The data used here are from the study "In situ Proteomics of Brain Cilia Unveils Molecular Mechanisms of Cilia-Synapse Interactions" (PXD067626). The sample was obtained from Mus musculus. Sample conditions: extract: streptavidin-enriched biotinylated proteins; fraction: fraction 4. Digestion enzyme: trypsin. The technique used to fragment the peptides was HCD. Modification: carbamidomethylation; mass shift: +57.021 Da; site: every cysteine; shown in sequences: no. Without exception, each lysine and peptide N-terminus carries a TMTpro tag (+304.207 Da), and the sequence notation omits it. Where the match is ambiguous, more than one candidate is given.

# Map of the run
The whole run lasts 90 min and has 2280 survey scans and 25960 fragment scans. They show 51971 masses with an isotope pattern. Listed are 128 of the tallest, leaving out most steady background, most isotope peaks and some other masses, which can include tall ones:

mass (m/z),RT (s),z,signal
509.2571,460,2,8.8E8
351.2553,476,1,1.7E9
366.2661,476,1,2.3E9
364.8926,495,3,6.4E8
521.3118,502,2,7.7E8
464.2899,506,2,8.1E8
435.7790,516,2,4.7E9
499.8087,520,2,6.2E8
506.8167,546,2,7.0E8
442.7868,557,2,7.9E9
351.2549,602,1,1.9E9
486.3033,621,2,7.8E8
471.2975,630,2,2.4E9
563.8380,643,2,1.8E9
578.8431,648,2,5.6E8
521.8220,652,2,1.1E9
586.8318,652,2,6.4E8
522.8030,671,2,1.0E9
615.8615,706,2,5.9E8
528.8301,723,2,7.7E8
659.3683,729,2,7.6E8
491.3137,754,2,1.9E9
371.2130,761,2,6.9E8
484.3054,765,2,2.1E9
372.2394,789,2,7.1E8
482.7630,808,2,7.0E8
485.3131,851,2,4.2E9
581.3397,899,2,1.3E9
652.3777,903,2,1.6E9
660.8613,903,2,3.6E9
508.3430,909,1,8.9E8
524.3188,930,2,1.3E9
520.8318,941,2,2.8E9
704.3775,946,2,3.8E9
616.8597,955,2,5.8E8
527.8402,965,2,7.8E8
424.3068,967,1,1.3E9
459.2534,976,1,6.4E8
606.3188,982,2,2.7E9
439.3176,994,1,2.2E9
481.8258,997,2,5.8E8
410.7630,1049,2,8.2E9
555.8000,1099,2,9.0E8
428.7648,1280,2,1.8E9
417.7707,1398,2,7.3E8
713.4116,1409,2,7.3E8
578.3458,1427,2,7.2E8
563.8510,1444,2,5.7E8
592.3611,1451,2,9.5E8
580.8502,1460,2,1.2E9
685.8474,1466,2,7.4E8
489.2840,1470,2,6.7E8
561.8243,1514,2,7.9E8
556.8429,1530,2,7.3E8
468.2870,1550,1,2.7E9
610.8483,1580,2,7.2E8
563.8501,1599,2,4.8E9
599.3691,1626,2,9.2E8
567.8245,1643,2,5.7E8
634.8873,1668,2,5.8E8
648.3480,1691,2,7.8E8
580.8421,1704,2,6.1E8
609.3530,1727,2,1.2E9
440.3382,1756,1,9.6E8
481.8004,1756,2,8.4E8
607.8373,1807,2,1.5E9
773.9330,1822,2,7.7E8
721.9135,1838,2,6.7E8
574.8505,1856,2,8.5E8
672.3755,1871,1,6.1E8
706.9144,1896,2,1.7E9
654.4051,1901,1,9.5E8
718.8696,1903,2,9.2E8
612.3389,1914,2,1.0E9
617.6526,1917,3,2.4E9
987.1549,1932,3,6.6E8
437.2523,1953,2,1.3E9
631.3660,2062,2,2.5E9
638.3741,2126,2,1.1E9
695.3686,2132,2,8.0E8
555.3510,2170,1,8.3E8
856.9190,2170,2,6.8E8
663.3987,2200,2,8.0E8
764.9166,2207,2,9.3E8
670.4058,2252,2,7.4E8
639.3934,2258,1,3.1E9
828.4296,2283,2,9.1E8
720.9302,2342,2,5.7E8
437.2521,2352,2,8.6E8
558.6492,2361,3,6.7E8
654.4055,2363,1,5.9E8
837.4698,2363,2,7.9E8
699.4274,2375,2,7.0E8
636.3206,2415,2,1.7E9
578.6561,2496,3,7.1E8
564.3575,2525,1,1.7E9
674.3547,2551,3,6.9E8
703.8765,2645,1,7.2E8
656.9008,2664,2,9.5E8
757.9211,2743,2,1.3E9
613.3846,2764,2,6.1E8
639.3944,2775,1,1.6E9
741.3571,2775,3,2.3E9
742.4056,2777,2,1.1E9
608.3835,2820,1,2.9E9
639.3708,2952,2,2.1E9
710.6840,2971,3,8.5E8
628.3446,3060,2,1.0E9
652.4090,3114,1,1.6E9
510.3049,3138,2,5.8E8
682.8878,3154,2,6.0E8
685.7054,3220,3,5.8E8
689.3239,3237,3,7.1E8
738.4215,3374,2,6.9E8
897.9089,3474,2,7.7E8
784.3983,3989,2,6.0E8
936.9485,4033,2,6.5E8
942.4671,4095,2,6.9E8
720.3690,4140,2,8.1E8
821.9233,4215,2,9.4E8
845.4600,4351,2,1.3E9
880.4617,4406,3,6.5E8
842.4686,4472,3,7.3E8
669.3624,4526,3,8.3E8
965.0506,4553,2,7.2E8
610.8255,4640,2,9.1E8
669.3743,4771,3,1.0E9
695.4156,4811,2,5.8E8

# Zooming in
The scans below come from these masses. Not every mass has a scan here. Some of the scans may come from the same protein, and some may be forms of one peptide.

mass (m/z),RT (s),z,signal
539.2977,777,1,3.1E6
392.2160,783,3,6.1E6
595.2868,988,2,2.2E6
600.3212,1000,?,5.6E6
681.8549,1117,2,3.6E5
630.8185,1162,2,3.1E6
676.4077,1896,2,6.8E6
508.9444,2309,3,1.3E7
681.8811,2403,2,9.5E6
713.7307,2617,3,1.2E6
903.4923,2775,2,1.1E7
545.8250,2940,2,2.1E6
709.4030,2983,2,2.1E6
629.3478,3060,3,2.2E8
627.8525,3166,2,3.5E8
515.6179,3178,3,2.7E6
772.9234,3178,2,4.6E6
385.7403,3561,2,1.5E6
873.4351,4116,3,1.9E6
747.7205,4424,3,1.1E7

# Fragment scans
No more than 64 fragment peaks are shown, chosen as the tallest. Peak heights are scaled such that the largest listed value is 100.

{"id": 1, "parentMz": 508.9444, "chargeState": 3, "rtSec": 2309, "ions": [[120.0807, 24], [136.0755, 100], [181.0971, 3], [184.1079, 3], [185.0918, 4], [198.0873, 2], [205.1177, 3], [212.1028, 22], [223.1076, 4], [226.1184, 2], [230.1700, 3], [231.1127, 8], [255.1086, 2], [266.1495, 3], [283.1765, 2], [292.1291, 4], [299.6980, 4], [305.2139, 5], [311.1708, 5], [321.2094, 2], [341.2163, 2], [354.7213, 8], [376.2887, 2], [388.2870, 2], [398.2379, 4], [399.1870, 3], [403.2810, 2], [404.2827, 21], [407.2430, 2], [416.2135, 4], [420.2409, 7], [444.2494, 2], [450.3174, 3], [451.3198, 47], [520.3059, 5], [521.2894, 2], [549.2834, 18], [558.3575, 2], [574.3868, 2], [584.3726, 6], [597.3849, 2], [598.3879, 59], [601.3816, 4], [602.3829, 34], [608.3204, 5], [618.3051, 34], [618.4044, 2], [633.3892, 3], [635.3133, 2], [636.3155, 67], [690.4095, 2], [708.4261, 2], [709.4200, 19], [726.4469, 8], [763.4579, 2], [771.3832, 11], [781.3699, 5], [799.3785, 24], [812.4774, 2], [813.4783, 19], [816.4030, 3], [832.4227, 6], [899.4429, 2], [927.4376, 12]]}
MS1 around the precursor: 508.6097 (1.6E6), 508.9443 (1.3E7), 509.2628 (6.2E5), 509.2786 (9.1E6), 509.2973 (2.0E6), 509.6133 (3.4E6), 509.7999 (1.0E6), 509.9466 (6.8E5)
Likeliest peptide: DESYQFK
Estimated probability: 99%
Annotated peaks: 451.3198 is y1+, 598.3879 is y2+, 299.6980 is y2++, 726.4469 is y3+, 420.2409 is b1+, 549.2834 is b2+, 636.3155 is b3+, 799.3785 is b4+, 927.4376 is b5+, 709.4200 is y3-NH3+, 618.3051 is b3-H2O+, 781.3699 is b4-H2O+, 521.2894 is a2+, 608.3204 is a3+, 771.3832 is a4+, 899.4429 is a5+, 292.1291 is internal YQ, 120.0807 is imm F, 136.0755 is imm Y, 305.2139 is whole tag

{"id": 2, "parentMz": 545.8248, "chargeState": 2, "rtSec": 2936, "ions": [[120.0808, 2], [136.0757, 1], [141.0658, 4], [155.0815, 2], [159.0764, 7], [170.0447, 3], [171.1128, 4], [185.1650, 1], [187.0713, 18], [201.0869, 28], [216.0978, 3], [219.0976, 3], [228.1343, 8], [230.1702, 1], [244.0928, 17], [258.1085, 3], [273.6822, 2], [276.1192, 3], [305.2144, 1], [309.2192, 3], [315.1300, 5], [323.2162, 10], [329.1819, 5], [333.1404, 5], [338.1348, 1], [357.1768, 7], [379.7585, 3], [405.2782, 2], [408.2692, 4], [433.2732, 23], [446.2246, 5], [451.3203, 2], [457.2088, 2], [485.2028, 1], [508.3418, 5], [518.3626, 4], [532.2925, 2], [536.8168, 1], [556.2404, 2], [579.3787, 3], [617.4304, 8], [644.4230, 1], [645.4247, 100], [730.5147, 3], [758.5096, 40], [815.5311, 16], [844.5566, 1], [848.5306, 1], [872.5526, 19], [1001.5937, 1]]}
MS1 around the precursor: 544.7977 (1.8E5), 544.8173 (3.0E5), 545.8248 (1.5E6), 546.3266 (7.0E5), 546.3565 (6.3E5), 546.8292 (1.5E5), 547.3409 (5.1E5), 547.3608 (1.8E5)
Likeliest peptide: QLVIGGEA
Estimated probability: 99%
Annotated peaks: 219.0976 is y2+, 276.1192 is y3+, 333.1404 is y4+, 446.2246 is y5+, 433.2732 is b1+, 645.4247 is b3+, 758.5096 is b4+, 815.5311 is b5+, 872.5526 is b6+, 1001.5937 is b7+, 201.0869 is y2-H2O+, 258.1085 is y3-H2O+, 315.1300 is y4-H2O+, 405.2782 is a1+, 518.3626 is a2+, 617.4304 is a3+, 730.5147 is a4+, 844.5566 is a6+, 536.8168 is parent-H2O++, 159.0764 is internal GE-CO, 171.1128 is internal IG, 187.0713 is internal GE, 228.1343 is internal IGG, 244.0928 is internal GGE, 357.1768 is internal IGGE, 305.2144 is whole tag

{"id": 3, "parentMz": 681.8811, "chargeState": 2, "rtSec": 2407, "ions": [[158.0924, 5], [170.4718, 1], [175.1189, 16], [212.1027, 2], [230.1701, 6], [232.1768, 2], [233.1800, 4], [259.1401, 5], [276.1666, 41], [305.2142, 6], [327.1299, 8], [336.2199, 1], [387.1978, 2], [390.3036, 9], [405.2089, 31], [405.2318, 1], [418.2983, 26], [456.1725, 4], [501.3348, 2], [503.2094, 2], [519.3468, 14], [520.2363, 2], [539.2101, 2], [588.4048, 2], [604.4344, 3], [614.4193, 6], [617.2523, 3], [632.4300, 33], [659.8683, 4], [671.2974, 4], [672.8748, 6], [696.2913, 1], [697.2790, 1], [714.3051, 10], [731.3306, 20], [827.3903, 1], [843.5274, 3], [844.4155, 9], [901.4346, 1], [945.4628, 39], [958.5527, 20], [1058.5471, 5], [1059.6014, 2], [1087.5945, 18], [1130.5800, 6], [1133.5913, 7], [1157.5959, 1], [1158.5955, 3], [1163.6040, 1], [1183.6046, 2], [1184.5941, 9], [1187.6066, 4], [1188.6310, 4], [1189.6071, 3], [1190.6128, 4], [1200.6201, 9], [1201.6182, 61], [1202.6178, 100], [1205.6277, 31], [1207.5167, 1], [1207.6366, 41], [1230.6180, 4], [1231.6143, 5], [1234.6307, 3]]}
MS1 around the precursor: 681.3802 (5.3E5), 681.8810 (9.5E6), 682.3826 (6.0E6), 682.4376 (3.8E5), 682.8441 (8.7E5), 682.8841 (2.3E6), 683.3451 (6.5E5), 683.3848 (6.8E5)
Likeliest peptide: ITLPNDETR
Estimated probability: 99%
Annotated peaks: 175.1189 is y1+, 276.1666 is y2+, 405.2089 is y3+, 520.2363 is y4+, 731.3306 is y6+, 844.4155 is y7+, 945.4628 is y8+, 418.2983 is b1+, 519.3468 is b2+, 632.4300 is b3+, 843.5274 is b5+, 958.5527 is b6+, 1087.5945 is b7+, 158.0924 is y1-NH3+, 259.1401 is y2-NH3+, 387.1978 is y3-H2O+, 503.2094 is y4-NH3+, 617.2523 is y5-NH3+, 714.3051 is y6-NH3+, 827.3903 is y7-NH3+, 501.3348 is b2-H2O+, 614.4193 is b3-H2O+, 390.3036 is a1+, 604.4344 is a3+, 1059.6014 is a7+, 672.8748 is parent-H2O++, 212.1027 is internal PN, 327.1299 is internal PND, 456.1725 is internal PNDE, 305.2142 is whole tag

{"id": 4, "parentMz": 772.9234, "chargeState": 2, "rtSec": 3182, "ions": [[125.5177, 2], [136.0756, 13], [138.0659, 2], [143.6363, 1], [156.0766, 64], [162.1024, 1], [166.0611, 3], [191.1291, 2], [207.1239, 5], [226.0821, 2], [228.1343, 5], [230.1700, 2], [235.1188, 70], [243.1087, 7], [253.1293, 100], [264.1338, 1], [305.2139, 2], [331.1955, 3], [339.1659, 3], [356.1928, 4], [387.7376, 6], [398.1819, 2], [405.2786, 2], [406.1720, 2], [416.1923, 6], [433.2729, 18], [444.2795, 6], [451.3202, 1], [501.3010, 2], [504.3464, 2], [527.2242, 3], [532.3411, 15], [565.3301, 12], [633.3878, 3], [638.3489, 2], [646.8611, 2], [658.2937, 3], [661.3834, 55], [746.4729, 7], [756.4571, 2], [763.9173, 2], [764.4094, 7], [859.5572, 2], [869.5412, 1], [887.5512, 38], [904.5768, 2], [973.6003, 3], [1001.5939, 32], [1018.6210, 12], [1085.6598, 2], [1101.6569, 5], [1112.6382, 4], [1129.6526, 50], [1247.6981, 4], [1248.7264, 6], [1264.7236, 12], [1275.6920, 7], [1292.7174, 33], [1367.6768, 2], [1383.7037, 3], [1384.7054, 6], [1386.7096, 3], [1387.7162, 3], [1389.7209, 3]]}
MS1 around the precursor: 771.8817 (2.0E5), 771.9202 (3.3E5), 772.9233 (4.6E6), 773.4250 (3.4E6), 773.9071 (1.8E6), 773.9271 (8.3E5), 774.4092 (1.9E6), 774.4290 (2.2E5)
Likeliest peptide: QVEILNQYPH
Estimated probability: 99%
Annotated peaks: 156.0766 is y1+, 253.1293 is y2+, 416.1923 is y3+, 658.2937 is y5+, 433.2729 is b1+, 532.3411 is b2+, 661.3834 is b3+, 887.5512 is b5+, 1001.5939 is b6+, 1129.6526 is b7+, 1292.7174 is b8+, 138.0659 is y1-H2O+, 235.1188 is y2-H2O+, 398.1819 is y3-H2O+, 527.2242 is y4-NH3+, 756.4571 is b4-H2O+, 869.5412 is b5-H2O+, 1275.6920 is b8-NH3+, 405.2786 is a1+, 504.3464 is a2+, 633.3878 is a3+, 859.5572 is a5+, 973.6003 is a6+, 1101.6569 is a7+, 1264.7236 is a8+, 763.9173 is parent-H2O++, 764.4094 is parent-NH3++, 228.1343 is internal LN, 243.1087 is internal NQ, 356.1928 is internal LNQ, 406.1720 is internal NQY, 136.0756 is imm Y, 305.2139 is whole tag

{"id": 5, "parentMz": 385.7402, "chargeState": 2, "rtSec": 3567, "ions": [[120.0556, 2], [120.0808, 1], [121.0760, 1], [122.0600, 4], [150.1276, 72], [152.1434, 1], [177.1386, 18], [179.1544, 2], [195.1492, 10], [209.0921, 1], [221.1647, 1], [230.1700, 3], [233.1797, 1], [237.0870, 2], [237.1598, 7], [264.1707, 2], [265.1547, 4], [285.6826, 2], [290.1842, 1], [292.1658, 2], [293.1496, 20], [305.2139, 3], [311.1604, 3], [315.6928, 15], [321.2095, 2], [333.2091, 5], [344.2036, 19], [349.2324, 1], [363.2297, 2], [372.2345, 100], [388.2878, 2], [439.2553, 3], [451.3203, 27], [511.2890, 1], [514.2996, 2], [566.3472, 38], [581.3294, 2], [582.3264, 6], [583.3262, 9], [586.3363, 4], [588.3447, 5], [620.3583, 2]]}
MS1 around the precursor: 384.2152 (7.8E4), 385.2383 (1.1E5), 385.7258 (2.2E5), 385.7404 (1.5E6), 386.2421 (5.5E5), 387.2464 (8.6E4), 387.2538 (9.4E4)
Likeliest peptide: unknown

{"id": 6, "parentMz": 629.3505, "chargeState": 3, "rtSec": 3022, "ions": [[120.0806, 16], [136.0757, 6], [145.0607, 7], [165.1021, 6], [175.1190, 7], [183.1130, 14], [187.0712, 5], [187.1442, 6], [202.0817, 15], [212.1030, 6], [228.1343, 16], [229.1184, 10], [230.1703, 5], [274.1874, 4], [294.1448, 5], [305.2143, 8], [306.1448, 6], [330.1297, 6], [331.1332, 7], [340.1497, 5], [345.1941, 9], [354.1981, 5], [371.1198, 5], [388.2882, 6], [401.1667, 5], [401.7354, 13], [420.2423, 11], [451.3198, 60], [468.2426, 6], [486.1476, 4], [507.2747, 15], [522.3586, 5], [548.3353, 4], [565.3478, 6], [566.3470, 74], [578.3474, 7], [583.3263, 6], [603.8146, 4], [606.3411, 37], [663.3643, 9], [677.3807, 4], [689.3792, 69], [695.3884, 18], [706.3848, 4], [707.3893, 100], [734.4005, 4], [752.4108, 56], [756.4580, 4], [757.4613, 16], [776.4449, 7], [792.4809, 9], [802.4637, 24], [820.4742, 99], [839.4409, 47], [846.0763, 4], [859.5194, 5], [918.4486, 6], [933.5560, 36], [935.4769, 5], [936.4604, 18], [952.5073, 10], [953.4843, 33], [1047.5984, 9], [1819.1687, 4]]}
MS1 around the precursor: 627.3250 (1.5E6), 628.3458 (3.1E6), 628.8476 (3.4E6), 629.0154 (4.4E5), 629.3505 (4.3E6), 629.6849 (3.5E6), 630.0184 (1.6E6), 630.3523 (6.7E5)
Likeliest peptide: DSVTILNSGEDK
Estimated probability: 99%
Annotated peaks: 451.3198 is y1+, 566.3470 is y2+, 695.3884 is y3+, 752.4108 is y4+, 839.4409 is y5+, 953.4843 is y6+, 420.2423 is b1+, 507.2747 is b2+, 606.3411 is b3+, 707.3893 is b4+, 820.4742 is b5+, 933.5560 is b6+, 1047.5984 is b7+, 548.3353 is y2-H2O+, 677.3807 is y3-H2O+, 734.4005 is y4-H2O+, 935.4769 is y6-H2O+, 936.4604 is y6-NH3+, 468.2426 is y6-H2O++, 689.3792 is b4-H2O+, 802.4637 is b5-H2O+, 578.3474 is a3+, 792.4809 is a5+, 145.0607 is internal SG, 187.0712 is internal GE, 202.0817 is internal NS, 228.1343 is internal LN, 305.2143 is whole tag

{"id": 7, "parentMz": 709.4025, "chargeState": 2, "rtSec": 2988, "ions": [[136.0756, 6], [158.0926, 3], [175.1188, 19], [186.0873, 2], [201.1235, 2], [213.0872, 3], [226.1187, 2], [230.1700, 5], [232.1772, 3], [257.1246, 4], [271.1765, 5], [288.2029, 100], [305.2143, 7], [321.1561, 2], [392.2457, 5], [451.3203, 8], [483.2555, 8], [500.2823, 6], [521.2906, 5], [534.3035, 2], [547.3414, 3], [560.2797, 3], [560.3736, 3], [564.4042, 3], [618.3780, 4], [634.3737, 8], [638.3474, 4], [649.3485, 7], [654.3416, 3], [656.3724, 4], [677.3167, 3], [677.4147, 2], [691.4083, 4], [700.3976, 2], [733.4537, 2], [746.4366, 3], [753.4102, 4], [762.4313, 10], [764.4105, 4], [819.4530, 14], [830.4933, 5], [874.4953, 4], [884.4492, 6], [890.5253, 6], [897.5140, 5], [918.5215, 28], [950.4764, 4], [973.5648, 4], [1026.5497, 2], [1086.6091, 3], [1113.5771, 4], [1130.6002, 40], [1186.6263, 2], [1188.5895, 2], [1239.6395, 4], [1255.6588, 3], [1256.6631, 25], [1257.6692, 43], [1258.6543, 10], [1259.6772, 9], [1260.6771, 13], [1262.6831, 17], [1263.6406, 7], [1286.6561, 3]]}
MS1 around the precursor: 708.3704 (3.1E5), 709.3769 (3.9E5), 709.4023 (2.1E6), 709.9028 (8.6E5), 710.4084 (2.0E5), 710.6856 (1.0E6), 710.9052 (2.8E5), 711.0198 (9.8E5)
Likeliest peptide: SEQLGVPDLR
Estimated probability: 99%
Annotated peaks: 175.1188 is y1+, 288.2029 is y2+, 500.2823 is y4+, 656.3724 is y6+, 897.5140 is y8+, 1026.5497 is y9+, 392.2457 is b1+, 521.2906 is b2+, 649.3485 is b3+, 762.4313 is b4+, 819.4530 is b5+, 918.5215 is b6+, 1130.6002 is b8+, 158.0926 is y1-NH3+, 271.1765 is y2-NH3+, 483.2555 is y4-NH3+, 1113.5771 is b8-NH3+, 890.5253 is a6+, 700.3976 is parent-H2O++, 213.0872 is internal PD, 305.2143 is whole tag

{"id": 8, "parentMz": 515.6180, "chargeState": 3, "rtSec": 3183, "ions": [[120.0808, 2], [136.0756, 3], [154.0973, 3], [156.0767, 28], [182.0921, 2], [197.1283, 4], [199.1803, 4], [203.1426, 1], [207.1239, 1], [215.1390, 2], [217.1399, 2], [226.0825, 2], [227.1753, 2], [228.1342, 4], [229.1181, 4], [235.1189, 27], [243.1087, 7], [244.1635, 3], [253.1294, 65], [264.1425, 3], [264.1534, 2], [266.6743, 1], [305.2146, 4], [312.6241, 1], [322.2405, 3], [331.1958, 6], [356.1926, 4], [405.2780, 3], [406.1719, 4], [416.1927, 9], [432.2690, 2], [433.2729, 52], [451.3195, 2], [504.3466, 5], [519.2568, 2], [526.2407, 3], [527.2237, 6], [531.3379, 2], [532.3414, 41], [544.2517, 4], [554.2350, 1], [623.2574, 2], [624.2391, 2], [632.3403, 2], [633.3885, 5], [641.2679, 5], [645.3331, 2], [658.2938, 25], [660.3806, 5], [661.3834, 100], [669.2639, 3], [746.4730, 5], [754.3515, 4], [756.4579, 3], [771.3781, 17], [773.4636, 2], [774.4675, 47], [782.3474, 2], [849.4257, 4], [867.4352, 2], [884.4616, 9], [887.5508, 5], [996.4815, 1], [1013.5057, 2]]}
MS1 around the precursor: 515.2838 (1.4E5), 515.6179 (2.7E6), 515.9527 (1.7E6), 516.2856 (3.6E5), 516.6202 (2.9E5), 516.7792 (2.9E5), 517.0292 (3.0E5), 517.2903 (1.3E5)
Same neutral mass as scan 4, at another charge and at about the same time. The peaks in common include that scan's b1+, b2+, b3+, b5+, y1+, y2+, y3+ and y5+.
Likeliest peptide: QVEILNQYPH
Estimated probability: 99%
Annotated peaks: 156.0767 is y1+, 253.1294 is y2+, 416.1927 is y3+, 544.2517 is y4+, 658.2938 is y5+, 771.3781 is y6+, 884.4616 is y7+, 1013.5057 is y8+, 433.2729 is b1+, 532.3414 is b2+, 661.3834 is b3+, 774.4675 is b4+, 887.5508 is b5+, 235.1189 is y2-H2O+, 526.2407 is y4-H2O+, 527.2237 is y4-NH3+, 641.2679 is y5-NH3+, 754.3515 is y6-NH3+, 867.4352 is y7-NH3+, 996.4815 is y8-NH3+, 756.4579 is b4-H2O+, 405.2780 is a1+, 504.3466 is a2+, 633.3885 is a3+, 746.4730 is a4+, 199.1803 is internal IL-CO, 227.1753 is internal IL, 228.1342 is internal LN, 229.1181 is internal VE, 243.1087 is internal NQ, 356.1926 is internal LNQ, 406.1719 is internal NQY, 519.2568 is internal LNQY, 136.0756 is imm Y, 305.2146 is whole tag

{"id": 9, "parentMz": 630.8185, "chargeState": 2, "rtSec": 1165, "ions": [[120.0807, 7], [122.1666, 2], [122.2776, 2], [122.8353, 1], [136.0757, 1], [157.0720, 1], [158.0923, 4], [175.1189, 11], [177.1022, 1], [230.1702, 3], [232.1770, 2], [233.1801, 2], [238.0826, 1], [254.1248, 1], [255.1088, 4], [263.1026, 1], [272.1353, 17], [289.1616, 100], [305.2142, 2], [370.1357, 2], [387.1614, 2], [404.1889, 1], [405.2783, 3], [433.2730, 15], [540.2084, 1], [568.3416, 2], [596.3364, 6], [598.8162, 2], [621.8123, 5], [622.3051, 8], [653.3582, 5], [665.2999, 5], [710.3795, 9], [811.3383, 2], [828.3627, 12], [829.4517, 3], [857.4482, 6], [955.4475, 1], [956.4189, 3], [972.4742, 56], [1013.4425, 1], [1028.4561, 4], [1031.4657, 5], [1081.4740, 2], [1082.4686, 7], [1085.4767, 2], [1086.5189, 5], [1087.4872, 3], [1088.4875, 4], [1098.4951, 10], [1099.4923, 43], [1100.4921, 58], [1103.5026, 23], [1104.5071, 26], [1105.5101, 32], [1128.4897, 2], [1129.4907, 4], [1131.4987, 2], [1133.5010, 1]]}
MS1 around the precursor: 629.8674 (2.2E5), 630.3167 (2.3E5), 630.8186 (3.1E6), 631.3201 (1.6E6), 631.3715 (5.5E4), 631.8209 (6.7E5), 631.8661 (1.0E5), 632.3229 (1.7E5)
Likeliest peptide: QYGGFDNR
Estimated probability: 99%
Annotated peaks: 175.1189 is y1+, 289.1616 is y2+, 404.1889 is y3+, 665.2999 is y6+, 828.3627 is y7+, 433.2730 is b1+, 596.3364 is b2+, 653.3582 is b3+, 710.3795 is b4+, 857.4482 is b5+, 972.4742 is b6+, 1086.5189 is b7+, 158.0923 is y1-NH3+, 272.1353 is y2-NH3+, 387.1614 is y3-NH3+, 811.3383 is y7-NH3+, 955.4475 is b6-NH3+, 405.2783 is a1+, 568.3416 is a2+, 829.4517 is a5+, 621.8123 is parent-H2O++, 622.3051 is parent-NH3++, 263.1026 is internal FD, 120.0807 is imm F, 136.0757 is imm Y, 305.2142 is whole tag

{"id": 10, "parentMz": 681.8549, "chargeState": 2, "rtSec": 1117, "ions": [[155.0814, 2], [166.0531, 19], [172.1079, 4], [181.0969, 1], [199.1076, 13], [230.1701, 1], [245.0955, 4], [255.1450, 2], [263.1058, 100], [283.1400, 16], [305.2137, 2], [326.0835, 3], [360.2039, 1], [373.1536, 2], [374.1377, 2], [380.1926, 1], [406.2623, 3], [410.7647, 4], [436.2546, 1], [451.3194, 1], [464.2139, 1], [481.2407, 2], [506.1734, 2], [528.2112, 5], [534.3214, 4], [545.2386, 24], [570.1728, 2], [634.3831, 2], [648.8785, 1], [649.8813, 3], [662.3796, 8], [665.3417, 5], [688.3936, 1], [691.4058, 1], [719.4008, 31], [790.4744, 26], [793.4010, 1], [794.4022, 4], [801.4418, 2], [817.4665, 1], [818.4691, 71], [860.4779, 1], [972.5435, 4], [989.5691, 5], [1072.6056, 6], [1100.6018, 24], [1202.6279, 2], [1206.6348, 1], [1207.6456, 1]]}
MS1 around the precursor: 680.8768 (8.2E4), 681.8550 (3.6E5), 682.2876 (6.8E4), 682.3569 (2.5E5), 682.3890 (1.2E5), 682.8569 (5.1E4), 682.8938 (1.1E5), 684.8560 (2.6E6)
Likeliest peptide: TQQGVPGQPM(ox)
Estimated probability: 99%
Annotated peaks: 166.0531 is y1+, 263.1058 is y2+, 545.2386 is y5+, 406.2623 is b1+, 534.3214 is b2+, 662.3796 is b3+, 719.4008 is b4+, 818.4691 is b5+, 972.5435 is b7+, 1100.6018 is b8+, 199.1076 is y2-CH4SO+, 245.0955 is y2-H2O+, 373.1536 is y3-H2O+, 374.1377 is y3-NH3+, 481.2407 is y5-CH4SO+, 528.2112 is y5-NH3+, 801.4418 is b5-NH3+, 634.3831 is a3+, 691.4058 is a4+, 790.4744 is a5+, 1072.6056 is a8+, 155.0814 is internal PG, 283.1400 is internal PGQ, 380.1926 is internal PGQP, 305.2137 is whole tag

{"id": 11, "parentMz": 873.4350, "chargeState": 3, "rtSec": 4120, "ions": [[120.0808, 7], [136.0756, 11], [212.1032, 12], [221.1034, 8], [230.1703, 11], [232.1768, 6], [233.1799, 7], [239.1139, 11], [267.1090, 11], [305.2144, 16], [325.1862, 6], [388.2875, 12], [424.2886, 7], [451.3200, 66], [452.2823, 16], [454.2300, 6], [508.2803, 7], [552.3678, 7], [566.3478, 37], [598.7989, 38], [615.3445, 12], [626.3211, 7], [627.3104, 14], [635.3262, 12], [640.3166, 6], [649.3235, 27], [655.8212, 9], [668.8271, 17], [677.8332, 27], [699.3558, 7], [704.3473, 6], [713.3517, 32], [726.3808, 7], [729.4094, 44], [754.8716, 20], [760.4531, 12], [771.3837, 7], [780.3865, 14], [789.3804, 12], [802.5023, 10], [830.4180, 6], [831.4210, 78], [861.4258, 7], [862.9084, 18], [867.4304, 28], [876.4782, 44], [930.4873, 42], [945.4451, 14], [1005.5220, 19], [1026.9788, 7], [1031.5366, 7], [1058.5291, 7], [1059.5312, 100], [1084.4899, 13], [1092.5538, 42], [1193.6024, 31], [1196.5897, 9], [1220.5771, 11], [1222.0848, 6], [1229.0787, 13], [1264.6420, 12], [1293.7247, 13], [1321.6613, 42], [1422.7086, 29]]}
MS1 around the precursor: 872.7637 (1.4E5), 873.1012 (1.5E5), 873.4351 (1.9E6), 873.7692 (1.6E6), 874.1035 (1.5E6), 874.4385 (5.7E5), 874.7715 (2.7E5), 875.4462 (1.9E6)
Likeliest peptide: FYTDVEHTGATSEFYDK
Estimated probability: 99%
Annotated peaks: 451.3200 is y1+, 566.3478 is y2+, 729.4094 is y3+, 876.4782 is y4+, 1005.5220 is y5+, 1092.5538 is y6+, 1193.6024 is y7+, 1264.6420 is y8+, 1321.6613 is y9+, 1422.7086 is y10+, 780.3865 is y11++, 452.2823 is b1+, 615.3445 is b2+, 831.4210 is b4+, 930.4873 is b5+, 1059.5312 is b6+, 1196.5897 is b7+, 598.7989 is b7++, 649.3235 is b8++, 677.8332 is b9++, 713.3517 is b10++, 945.4451 is b14++, 1026.9788 is b15++, 1084.4899 is b16++, 771.3837 is y11-H2O++, 640.3166 is b8-H2O++, 668.8271 is b9-H2O++, 704.3473 is b10-H2O++, 754.8716 is b11-H2O++, 862.9084 is b13-H2O++, 424.2886 is a1+, 1031.5366 is a6+, 867.4304 is parent-H2O+++, 221.1034 is internal HT-H2O, 239.1139 is internal HT, 267.1090 is internal EH, 120.0808 is imm F, 136.0756 is imm Y, 305.2144 is whole tag

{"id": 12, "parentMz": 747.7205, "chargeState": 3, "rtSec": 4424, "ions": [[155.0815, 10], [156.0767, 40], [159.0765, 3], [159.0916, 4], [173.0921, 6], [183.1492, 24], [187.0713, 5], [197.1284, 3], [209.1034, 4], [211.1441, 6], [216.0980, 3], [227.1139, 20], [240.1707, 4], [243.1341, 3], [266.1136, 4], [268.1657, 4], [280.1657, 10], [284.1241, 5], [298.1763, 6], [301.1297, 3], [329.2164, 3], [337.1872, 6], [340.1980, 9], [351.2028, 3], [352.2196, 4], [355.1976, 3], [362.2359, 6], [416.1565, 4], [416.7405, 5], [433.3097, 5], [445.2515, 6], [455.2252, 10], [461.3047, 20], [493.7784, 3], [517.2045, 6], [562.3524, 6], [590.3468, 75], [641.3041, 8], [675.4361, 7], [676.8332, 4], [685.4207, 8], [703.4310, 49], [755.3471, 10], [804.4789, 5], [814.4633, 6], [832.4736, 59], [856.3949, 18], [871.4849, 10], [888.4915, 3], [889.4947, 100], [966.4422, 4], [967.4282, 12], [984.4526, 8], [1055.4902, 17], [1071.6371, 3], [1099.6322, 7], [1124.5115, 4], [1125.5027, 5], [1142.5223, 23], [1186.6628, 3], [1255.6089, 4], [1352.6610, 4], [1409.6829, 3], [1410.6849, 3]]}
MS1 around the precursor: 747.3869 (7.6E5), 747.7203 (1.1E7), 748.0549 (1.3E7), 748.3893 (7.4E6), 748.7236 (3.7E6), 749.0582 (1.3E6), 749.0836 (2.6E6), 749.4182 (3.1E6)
Likeliest peptide: GVEIEGPLSAQTNWDIAH
Estimated probability: 99%
Annotated peaks: 156.0767 is y1+, 227.1139 is y2+, 340.1980 is y3+, 455.2252 is y4+, 641.3041 is y5+, 755.3471 is y6+, 856.3949 is y7+, 984.4526 is y8+, 1055.4902 is y9+, 1142.5223 is y10+, 1255.6089 is y11+, 1352.6610 is y12+, 676.8332 is y12++, 1409.6829 is y13+, 362.2359 is b1+, 461.3047 is b2+, 590.3468 is b3+, 703.4310 is b4+, 832.4736 is b5+, 889.4947 is b6+, 1099.6322 is b8+, 1186.6628 is b9+, 209.1034 is y2-H2O+, 966.4422 is y8-H2O+, 967.4282 is y8-NH3+, 1124.5115 is y10-H2O+, 1125.5027 is y10-NH3+, 685.4207 is b4-H2O+, 814.4633 is b5-H2O+, 871.4849 is b6-H2O+, 433.3097 is a2+, 562.3524 is a3+, 675.4361 is a4+, 804.4789 is a5+, 1071.6371 is a8+, 155.0815 is internal GP, 159.0765 is internal SA, 183.1492 is internal PL-CO, 187.0713 is internal EG, 211.1441 is internal PL, 216.0980 is internal TN, 243.1341 is internal EI, 266.1136 is internal EGP-H2O, 268.1657 is internal GPL, 280.1657 is internal PLS-H2O, 284.1241 is internal EGP, 298.1763 is internal PLS, 301.1297 is internal NW, 355.1976 is internal GPLS, 416.1565 is internal NWD, 517.2045 is internal TNWD, 159.0916 is imm W, 1410.6849 is y13+ iso1

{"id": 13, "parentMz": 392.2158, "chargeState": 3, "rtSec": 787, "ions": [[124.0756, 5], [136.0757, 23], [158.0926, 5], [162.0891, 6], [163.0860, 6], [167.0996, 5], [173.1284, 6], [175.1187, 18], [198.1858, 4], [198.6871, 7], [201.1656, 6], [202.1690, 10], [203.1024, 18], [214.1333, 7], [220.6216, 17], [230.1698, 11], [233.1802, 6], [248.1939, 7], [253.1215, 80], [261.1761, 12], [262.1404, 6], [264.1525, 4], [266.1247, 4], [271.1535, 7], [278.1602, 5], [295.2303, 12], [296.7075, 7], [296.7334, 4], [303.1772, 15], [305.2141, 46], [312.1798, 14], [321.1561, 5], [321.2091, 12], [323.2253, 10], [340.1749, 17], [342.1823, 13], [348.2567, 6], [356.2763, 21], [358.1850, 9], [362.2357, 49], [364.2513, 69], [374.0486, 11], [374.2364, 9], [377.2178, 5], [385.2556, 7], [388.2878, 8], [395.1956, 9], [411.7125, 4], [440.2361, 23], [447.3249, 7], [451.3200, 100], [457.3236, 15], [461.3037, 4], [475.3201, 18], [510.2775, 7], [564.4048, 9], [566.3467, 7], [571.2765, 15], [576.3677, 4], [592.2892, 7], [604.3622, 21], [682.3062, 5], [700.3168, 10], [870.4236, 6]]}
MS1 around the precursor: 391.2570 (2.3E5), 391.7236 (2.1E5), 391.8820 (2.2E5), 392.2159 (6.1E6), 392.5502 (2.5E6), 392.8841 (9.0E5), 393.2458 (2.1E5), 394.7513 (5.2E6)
Likeliest peptide: GIEMHQR
Estimated probability: 99%
Annotated peaks: 175.1187 is y1+, 303.1772 is y2+, 440.2361 is y3+, 220.6216 is y3++, 571.2765 is y4+, 700.3168 is y5+, 362.2357 is b1+, 475.3201 is b2+, 604.3622 is b3+, 158.0926 is y1-NH3+, 682.3062 is y5-H2O+, 447.3249 is a2+, 576.3677 is a3+, 305.2141 is whole tag

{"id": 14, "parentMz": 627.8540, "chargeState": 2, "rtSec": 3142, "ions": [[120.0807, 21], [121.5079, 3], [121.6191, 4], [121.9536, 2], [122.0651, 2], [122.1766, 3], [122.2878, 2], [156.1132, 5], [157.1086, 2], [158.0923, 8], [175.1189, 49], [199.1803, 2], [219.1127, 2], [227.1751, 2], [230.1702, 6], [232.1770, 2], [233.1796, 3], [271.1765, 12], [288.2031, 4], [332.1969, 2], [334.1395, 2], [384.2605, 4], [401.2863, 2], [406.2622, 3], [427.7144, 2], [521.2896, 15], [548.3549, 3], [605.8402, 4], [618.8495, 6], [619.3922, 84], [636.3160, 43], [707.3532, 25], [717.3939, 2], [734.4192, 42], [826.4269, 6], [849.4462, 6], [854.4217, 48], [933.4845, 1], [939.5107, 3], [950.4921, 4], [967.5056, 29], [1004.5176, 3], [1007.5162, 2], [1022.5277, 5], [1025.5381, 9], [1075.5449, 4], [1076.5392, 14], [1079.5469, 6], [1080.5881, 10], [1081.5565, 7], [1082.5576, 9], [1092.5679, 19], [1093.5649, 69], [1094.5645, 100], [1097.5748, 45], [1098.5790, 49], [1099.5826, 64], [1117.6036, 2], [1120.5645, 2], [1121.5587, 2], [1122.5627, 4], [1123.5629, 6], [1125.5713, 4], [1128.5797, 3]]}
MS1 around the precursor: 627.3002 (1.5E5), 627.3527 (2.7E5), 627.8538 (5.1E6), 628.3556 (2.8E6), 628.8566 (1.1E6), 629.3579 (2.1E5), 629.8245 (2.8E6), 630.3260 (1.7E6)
Likeliest peptide: TDDAFILR
Estimated probability: 99%
Annotated peaks: 175.1189 is y1+, 288.2031 is y2+, 401.2863 is y3+, 548.3549 is y4+, 619.3922 is y5+, 734.4192 is y6+, 849.4462 is y7+, 406.2622 is b1+, 521.2896 is b2+, 636.3160 is b3+, 707.3532 is b4+, 854.4217 is b5+, 967.5056 is b6+, 1080.5881 is b7+, 157.1086 is y1-H2O+, 158.0923 is y1-NH3+, 271.1765 is y2-NH3+, 384.2605 is y3-NH3+, 717.3939 is y6-NH3+, 826.4269 is a5+, 939.5107 is a6+, 618.8495 is parent-H2O++, 199.1803 is internal IL-CO, 219.1127 is internal AF, 227.1751 is internal IL, 332.1969 is internal AFI, 334.1395 is internal DAF, 120.0807 is imm F

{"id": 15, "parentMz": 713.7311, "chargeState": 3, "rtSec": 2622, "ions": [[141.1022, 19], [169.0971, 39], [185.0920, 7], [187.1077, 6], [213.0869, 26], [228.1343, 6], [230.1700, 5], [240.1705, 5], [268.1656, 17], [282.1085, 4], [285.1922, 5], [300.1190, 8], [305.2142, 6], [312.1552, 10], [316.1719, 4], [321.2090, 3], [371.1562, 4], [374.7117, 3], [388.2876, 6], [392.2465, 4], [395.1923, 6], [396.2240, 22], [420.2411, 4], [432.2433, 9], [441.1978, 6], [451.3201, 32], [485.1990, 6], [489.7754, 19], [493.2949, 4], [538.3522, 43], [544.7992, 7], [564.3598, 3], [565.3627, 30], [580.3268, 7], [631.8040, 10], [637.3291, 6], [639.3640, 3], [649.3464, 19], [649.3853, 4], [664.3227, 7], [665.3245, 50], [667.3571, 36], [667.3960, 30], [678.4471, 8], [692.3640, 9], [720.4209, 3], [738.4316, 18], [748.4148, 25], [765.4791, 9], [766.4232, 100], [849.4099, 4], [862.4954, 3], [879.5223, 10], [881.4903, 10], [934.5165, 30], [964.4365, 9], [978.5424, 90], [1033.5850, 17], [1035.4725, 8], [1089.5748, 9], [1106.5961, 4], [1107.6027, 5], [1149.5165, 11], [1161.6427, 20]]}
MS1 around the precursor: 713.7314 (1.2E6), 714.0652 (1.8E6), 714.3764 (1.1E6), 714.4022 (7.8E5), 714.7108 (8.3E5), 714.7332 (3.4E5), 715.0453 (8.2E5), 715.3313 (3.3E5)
Likeliest peptide: STSSVPAVQPDVESK
Estimated probability: 99%
Annotated peaks: 451.3201 is y1+, 538.3522 is y2+, 667.3960 is y3+, 881.4903 is y5+, 978.5424 is y6+, 489.7754 is y6++, 1106.5961 is y7+, 392.2465 is b1+, 493.2949 is b2+, 580.3268 is b3+, 667.3571 is b4+, 766.4232 is b5+, 934.5165 is b7+, 1033.5850 is b8+, 1161.6427 is b9+, 649.3853 is y3-H2O+, 432.2433 is y5-H2O++, 1089.5748 is y7-NH3+, 544.7992 is y7-H2O++, 649.3464 is b4-H2O+, 748.4148 is b5-H2O+, 639.3640 is a4+, 738.4316 is a5+, 141.1022 is internal PA-CO, 169.0971 is internal PA, 185.0920 is internal PD-CO, 187.1077 is internal SV, 213.0869 is internal PD, 228.1343 is internal VQ, 268.1656 is internal VPA, 312.1552 is internal PDV, 396.2240 is internal PAVQ, 441.1978 is internal PDVE, 305.2142 is whole tag, 1107.6027 is y7+ iso1

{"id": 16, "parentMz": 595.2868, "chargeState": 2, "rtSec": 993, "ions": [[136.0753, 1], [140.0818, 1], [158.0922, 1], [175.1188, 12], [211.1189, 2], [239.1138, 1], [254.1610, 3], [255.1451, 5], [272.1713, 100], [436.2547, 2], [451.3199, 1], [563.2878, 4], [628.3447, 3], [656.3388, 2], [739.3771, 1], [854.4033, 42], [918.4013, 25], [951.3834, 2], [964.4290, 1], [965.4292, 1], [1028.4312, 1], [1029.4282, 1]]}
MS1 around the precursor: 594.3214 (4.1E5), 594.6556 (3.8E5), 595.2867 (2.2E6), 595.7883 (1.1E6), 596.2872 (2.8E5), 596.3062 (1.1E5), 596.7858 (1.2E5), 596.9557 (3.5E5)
Likeliest peptide: MGYM(ox)DPR
Estimated probability: 99%
Annotated peaks: 175.1188 is y1+, 272.1713 is y2+, 436.2547 is b1+, 656.3388 is b3+, 918.4013 is b5+, 158.0922 is y1-NH3+, 254.1610 is y2-H2O+, 255.1451 is y2-NH3+, 739.3771 is b4-CH4SO+, 854.4033 is b5-CH4SO+, 628.3447 is a3+, 563.2878 is parent-CH4SO++, 136.0753 is imm Y

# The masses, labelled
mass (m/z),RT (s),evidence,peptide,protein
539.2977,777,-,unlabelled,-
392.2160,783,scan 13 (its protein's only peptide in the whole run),GIEMHQR,Ei24 (rests on one peptide)
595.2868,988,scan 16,MGYM(ox)DPR,Sfpq
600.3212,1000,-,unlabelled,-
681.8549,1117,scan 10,TQQGVPGQPM(ox),Ptprs
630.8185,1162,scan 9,QYGGFDNR,Ptprs
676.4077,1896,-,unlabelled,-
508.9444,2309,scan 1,DESYQFK,Rogdi
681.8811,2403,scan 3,ITLPNDETR,Ube4b
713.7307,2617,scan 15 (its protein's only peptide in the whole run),STSSVPAVQPDVESK,Mrpl18 (rests on one peptide)
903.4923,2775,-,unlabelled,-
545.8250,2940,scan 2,QLVIGGEA,Hexb
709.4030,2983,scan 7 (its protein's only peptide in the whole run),SEQLGVPDLR,Mtr (rests on one peptide)
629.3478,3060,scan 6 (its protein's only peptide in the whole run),DSVTILNSGEDK,Ocrl (rests on one peptide)
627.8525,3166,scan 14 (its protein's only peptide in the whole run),TDDAFILR,Clvs1 (or a close relative) (rests on one peptide)
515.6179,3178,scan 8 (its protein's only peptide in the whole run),QVEILNQYPH,Ephx1 (rests on one peptide)
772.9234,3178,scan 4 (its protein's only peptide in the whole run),QVEILNQYPH,Ephx1 (rests on one peptide)
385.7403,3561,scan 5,unlabelled,-
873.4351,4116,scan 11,FYTDVEHTGATSEFYDK,Ube4b
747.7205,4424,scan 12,GVEIEGPLSAQTNWDIAH,Psmb4

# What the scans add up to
- Scans 3 and 11: 2 peptides of Ubiquitin conjugation factor E4 B (Ube4b, Q9ES00). These scans cover residues 589-597 and 844-860 of its 1173 residues.
- Scans 9 and 10: 2 peptides of Receptor-type tyrosine-protein phosphatase S (Ptprs, B0V2N1). These scans cover residues 507-516 and 1202-1209 of its 1907 residues.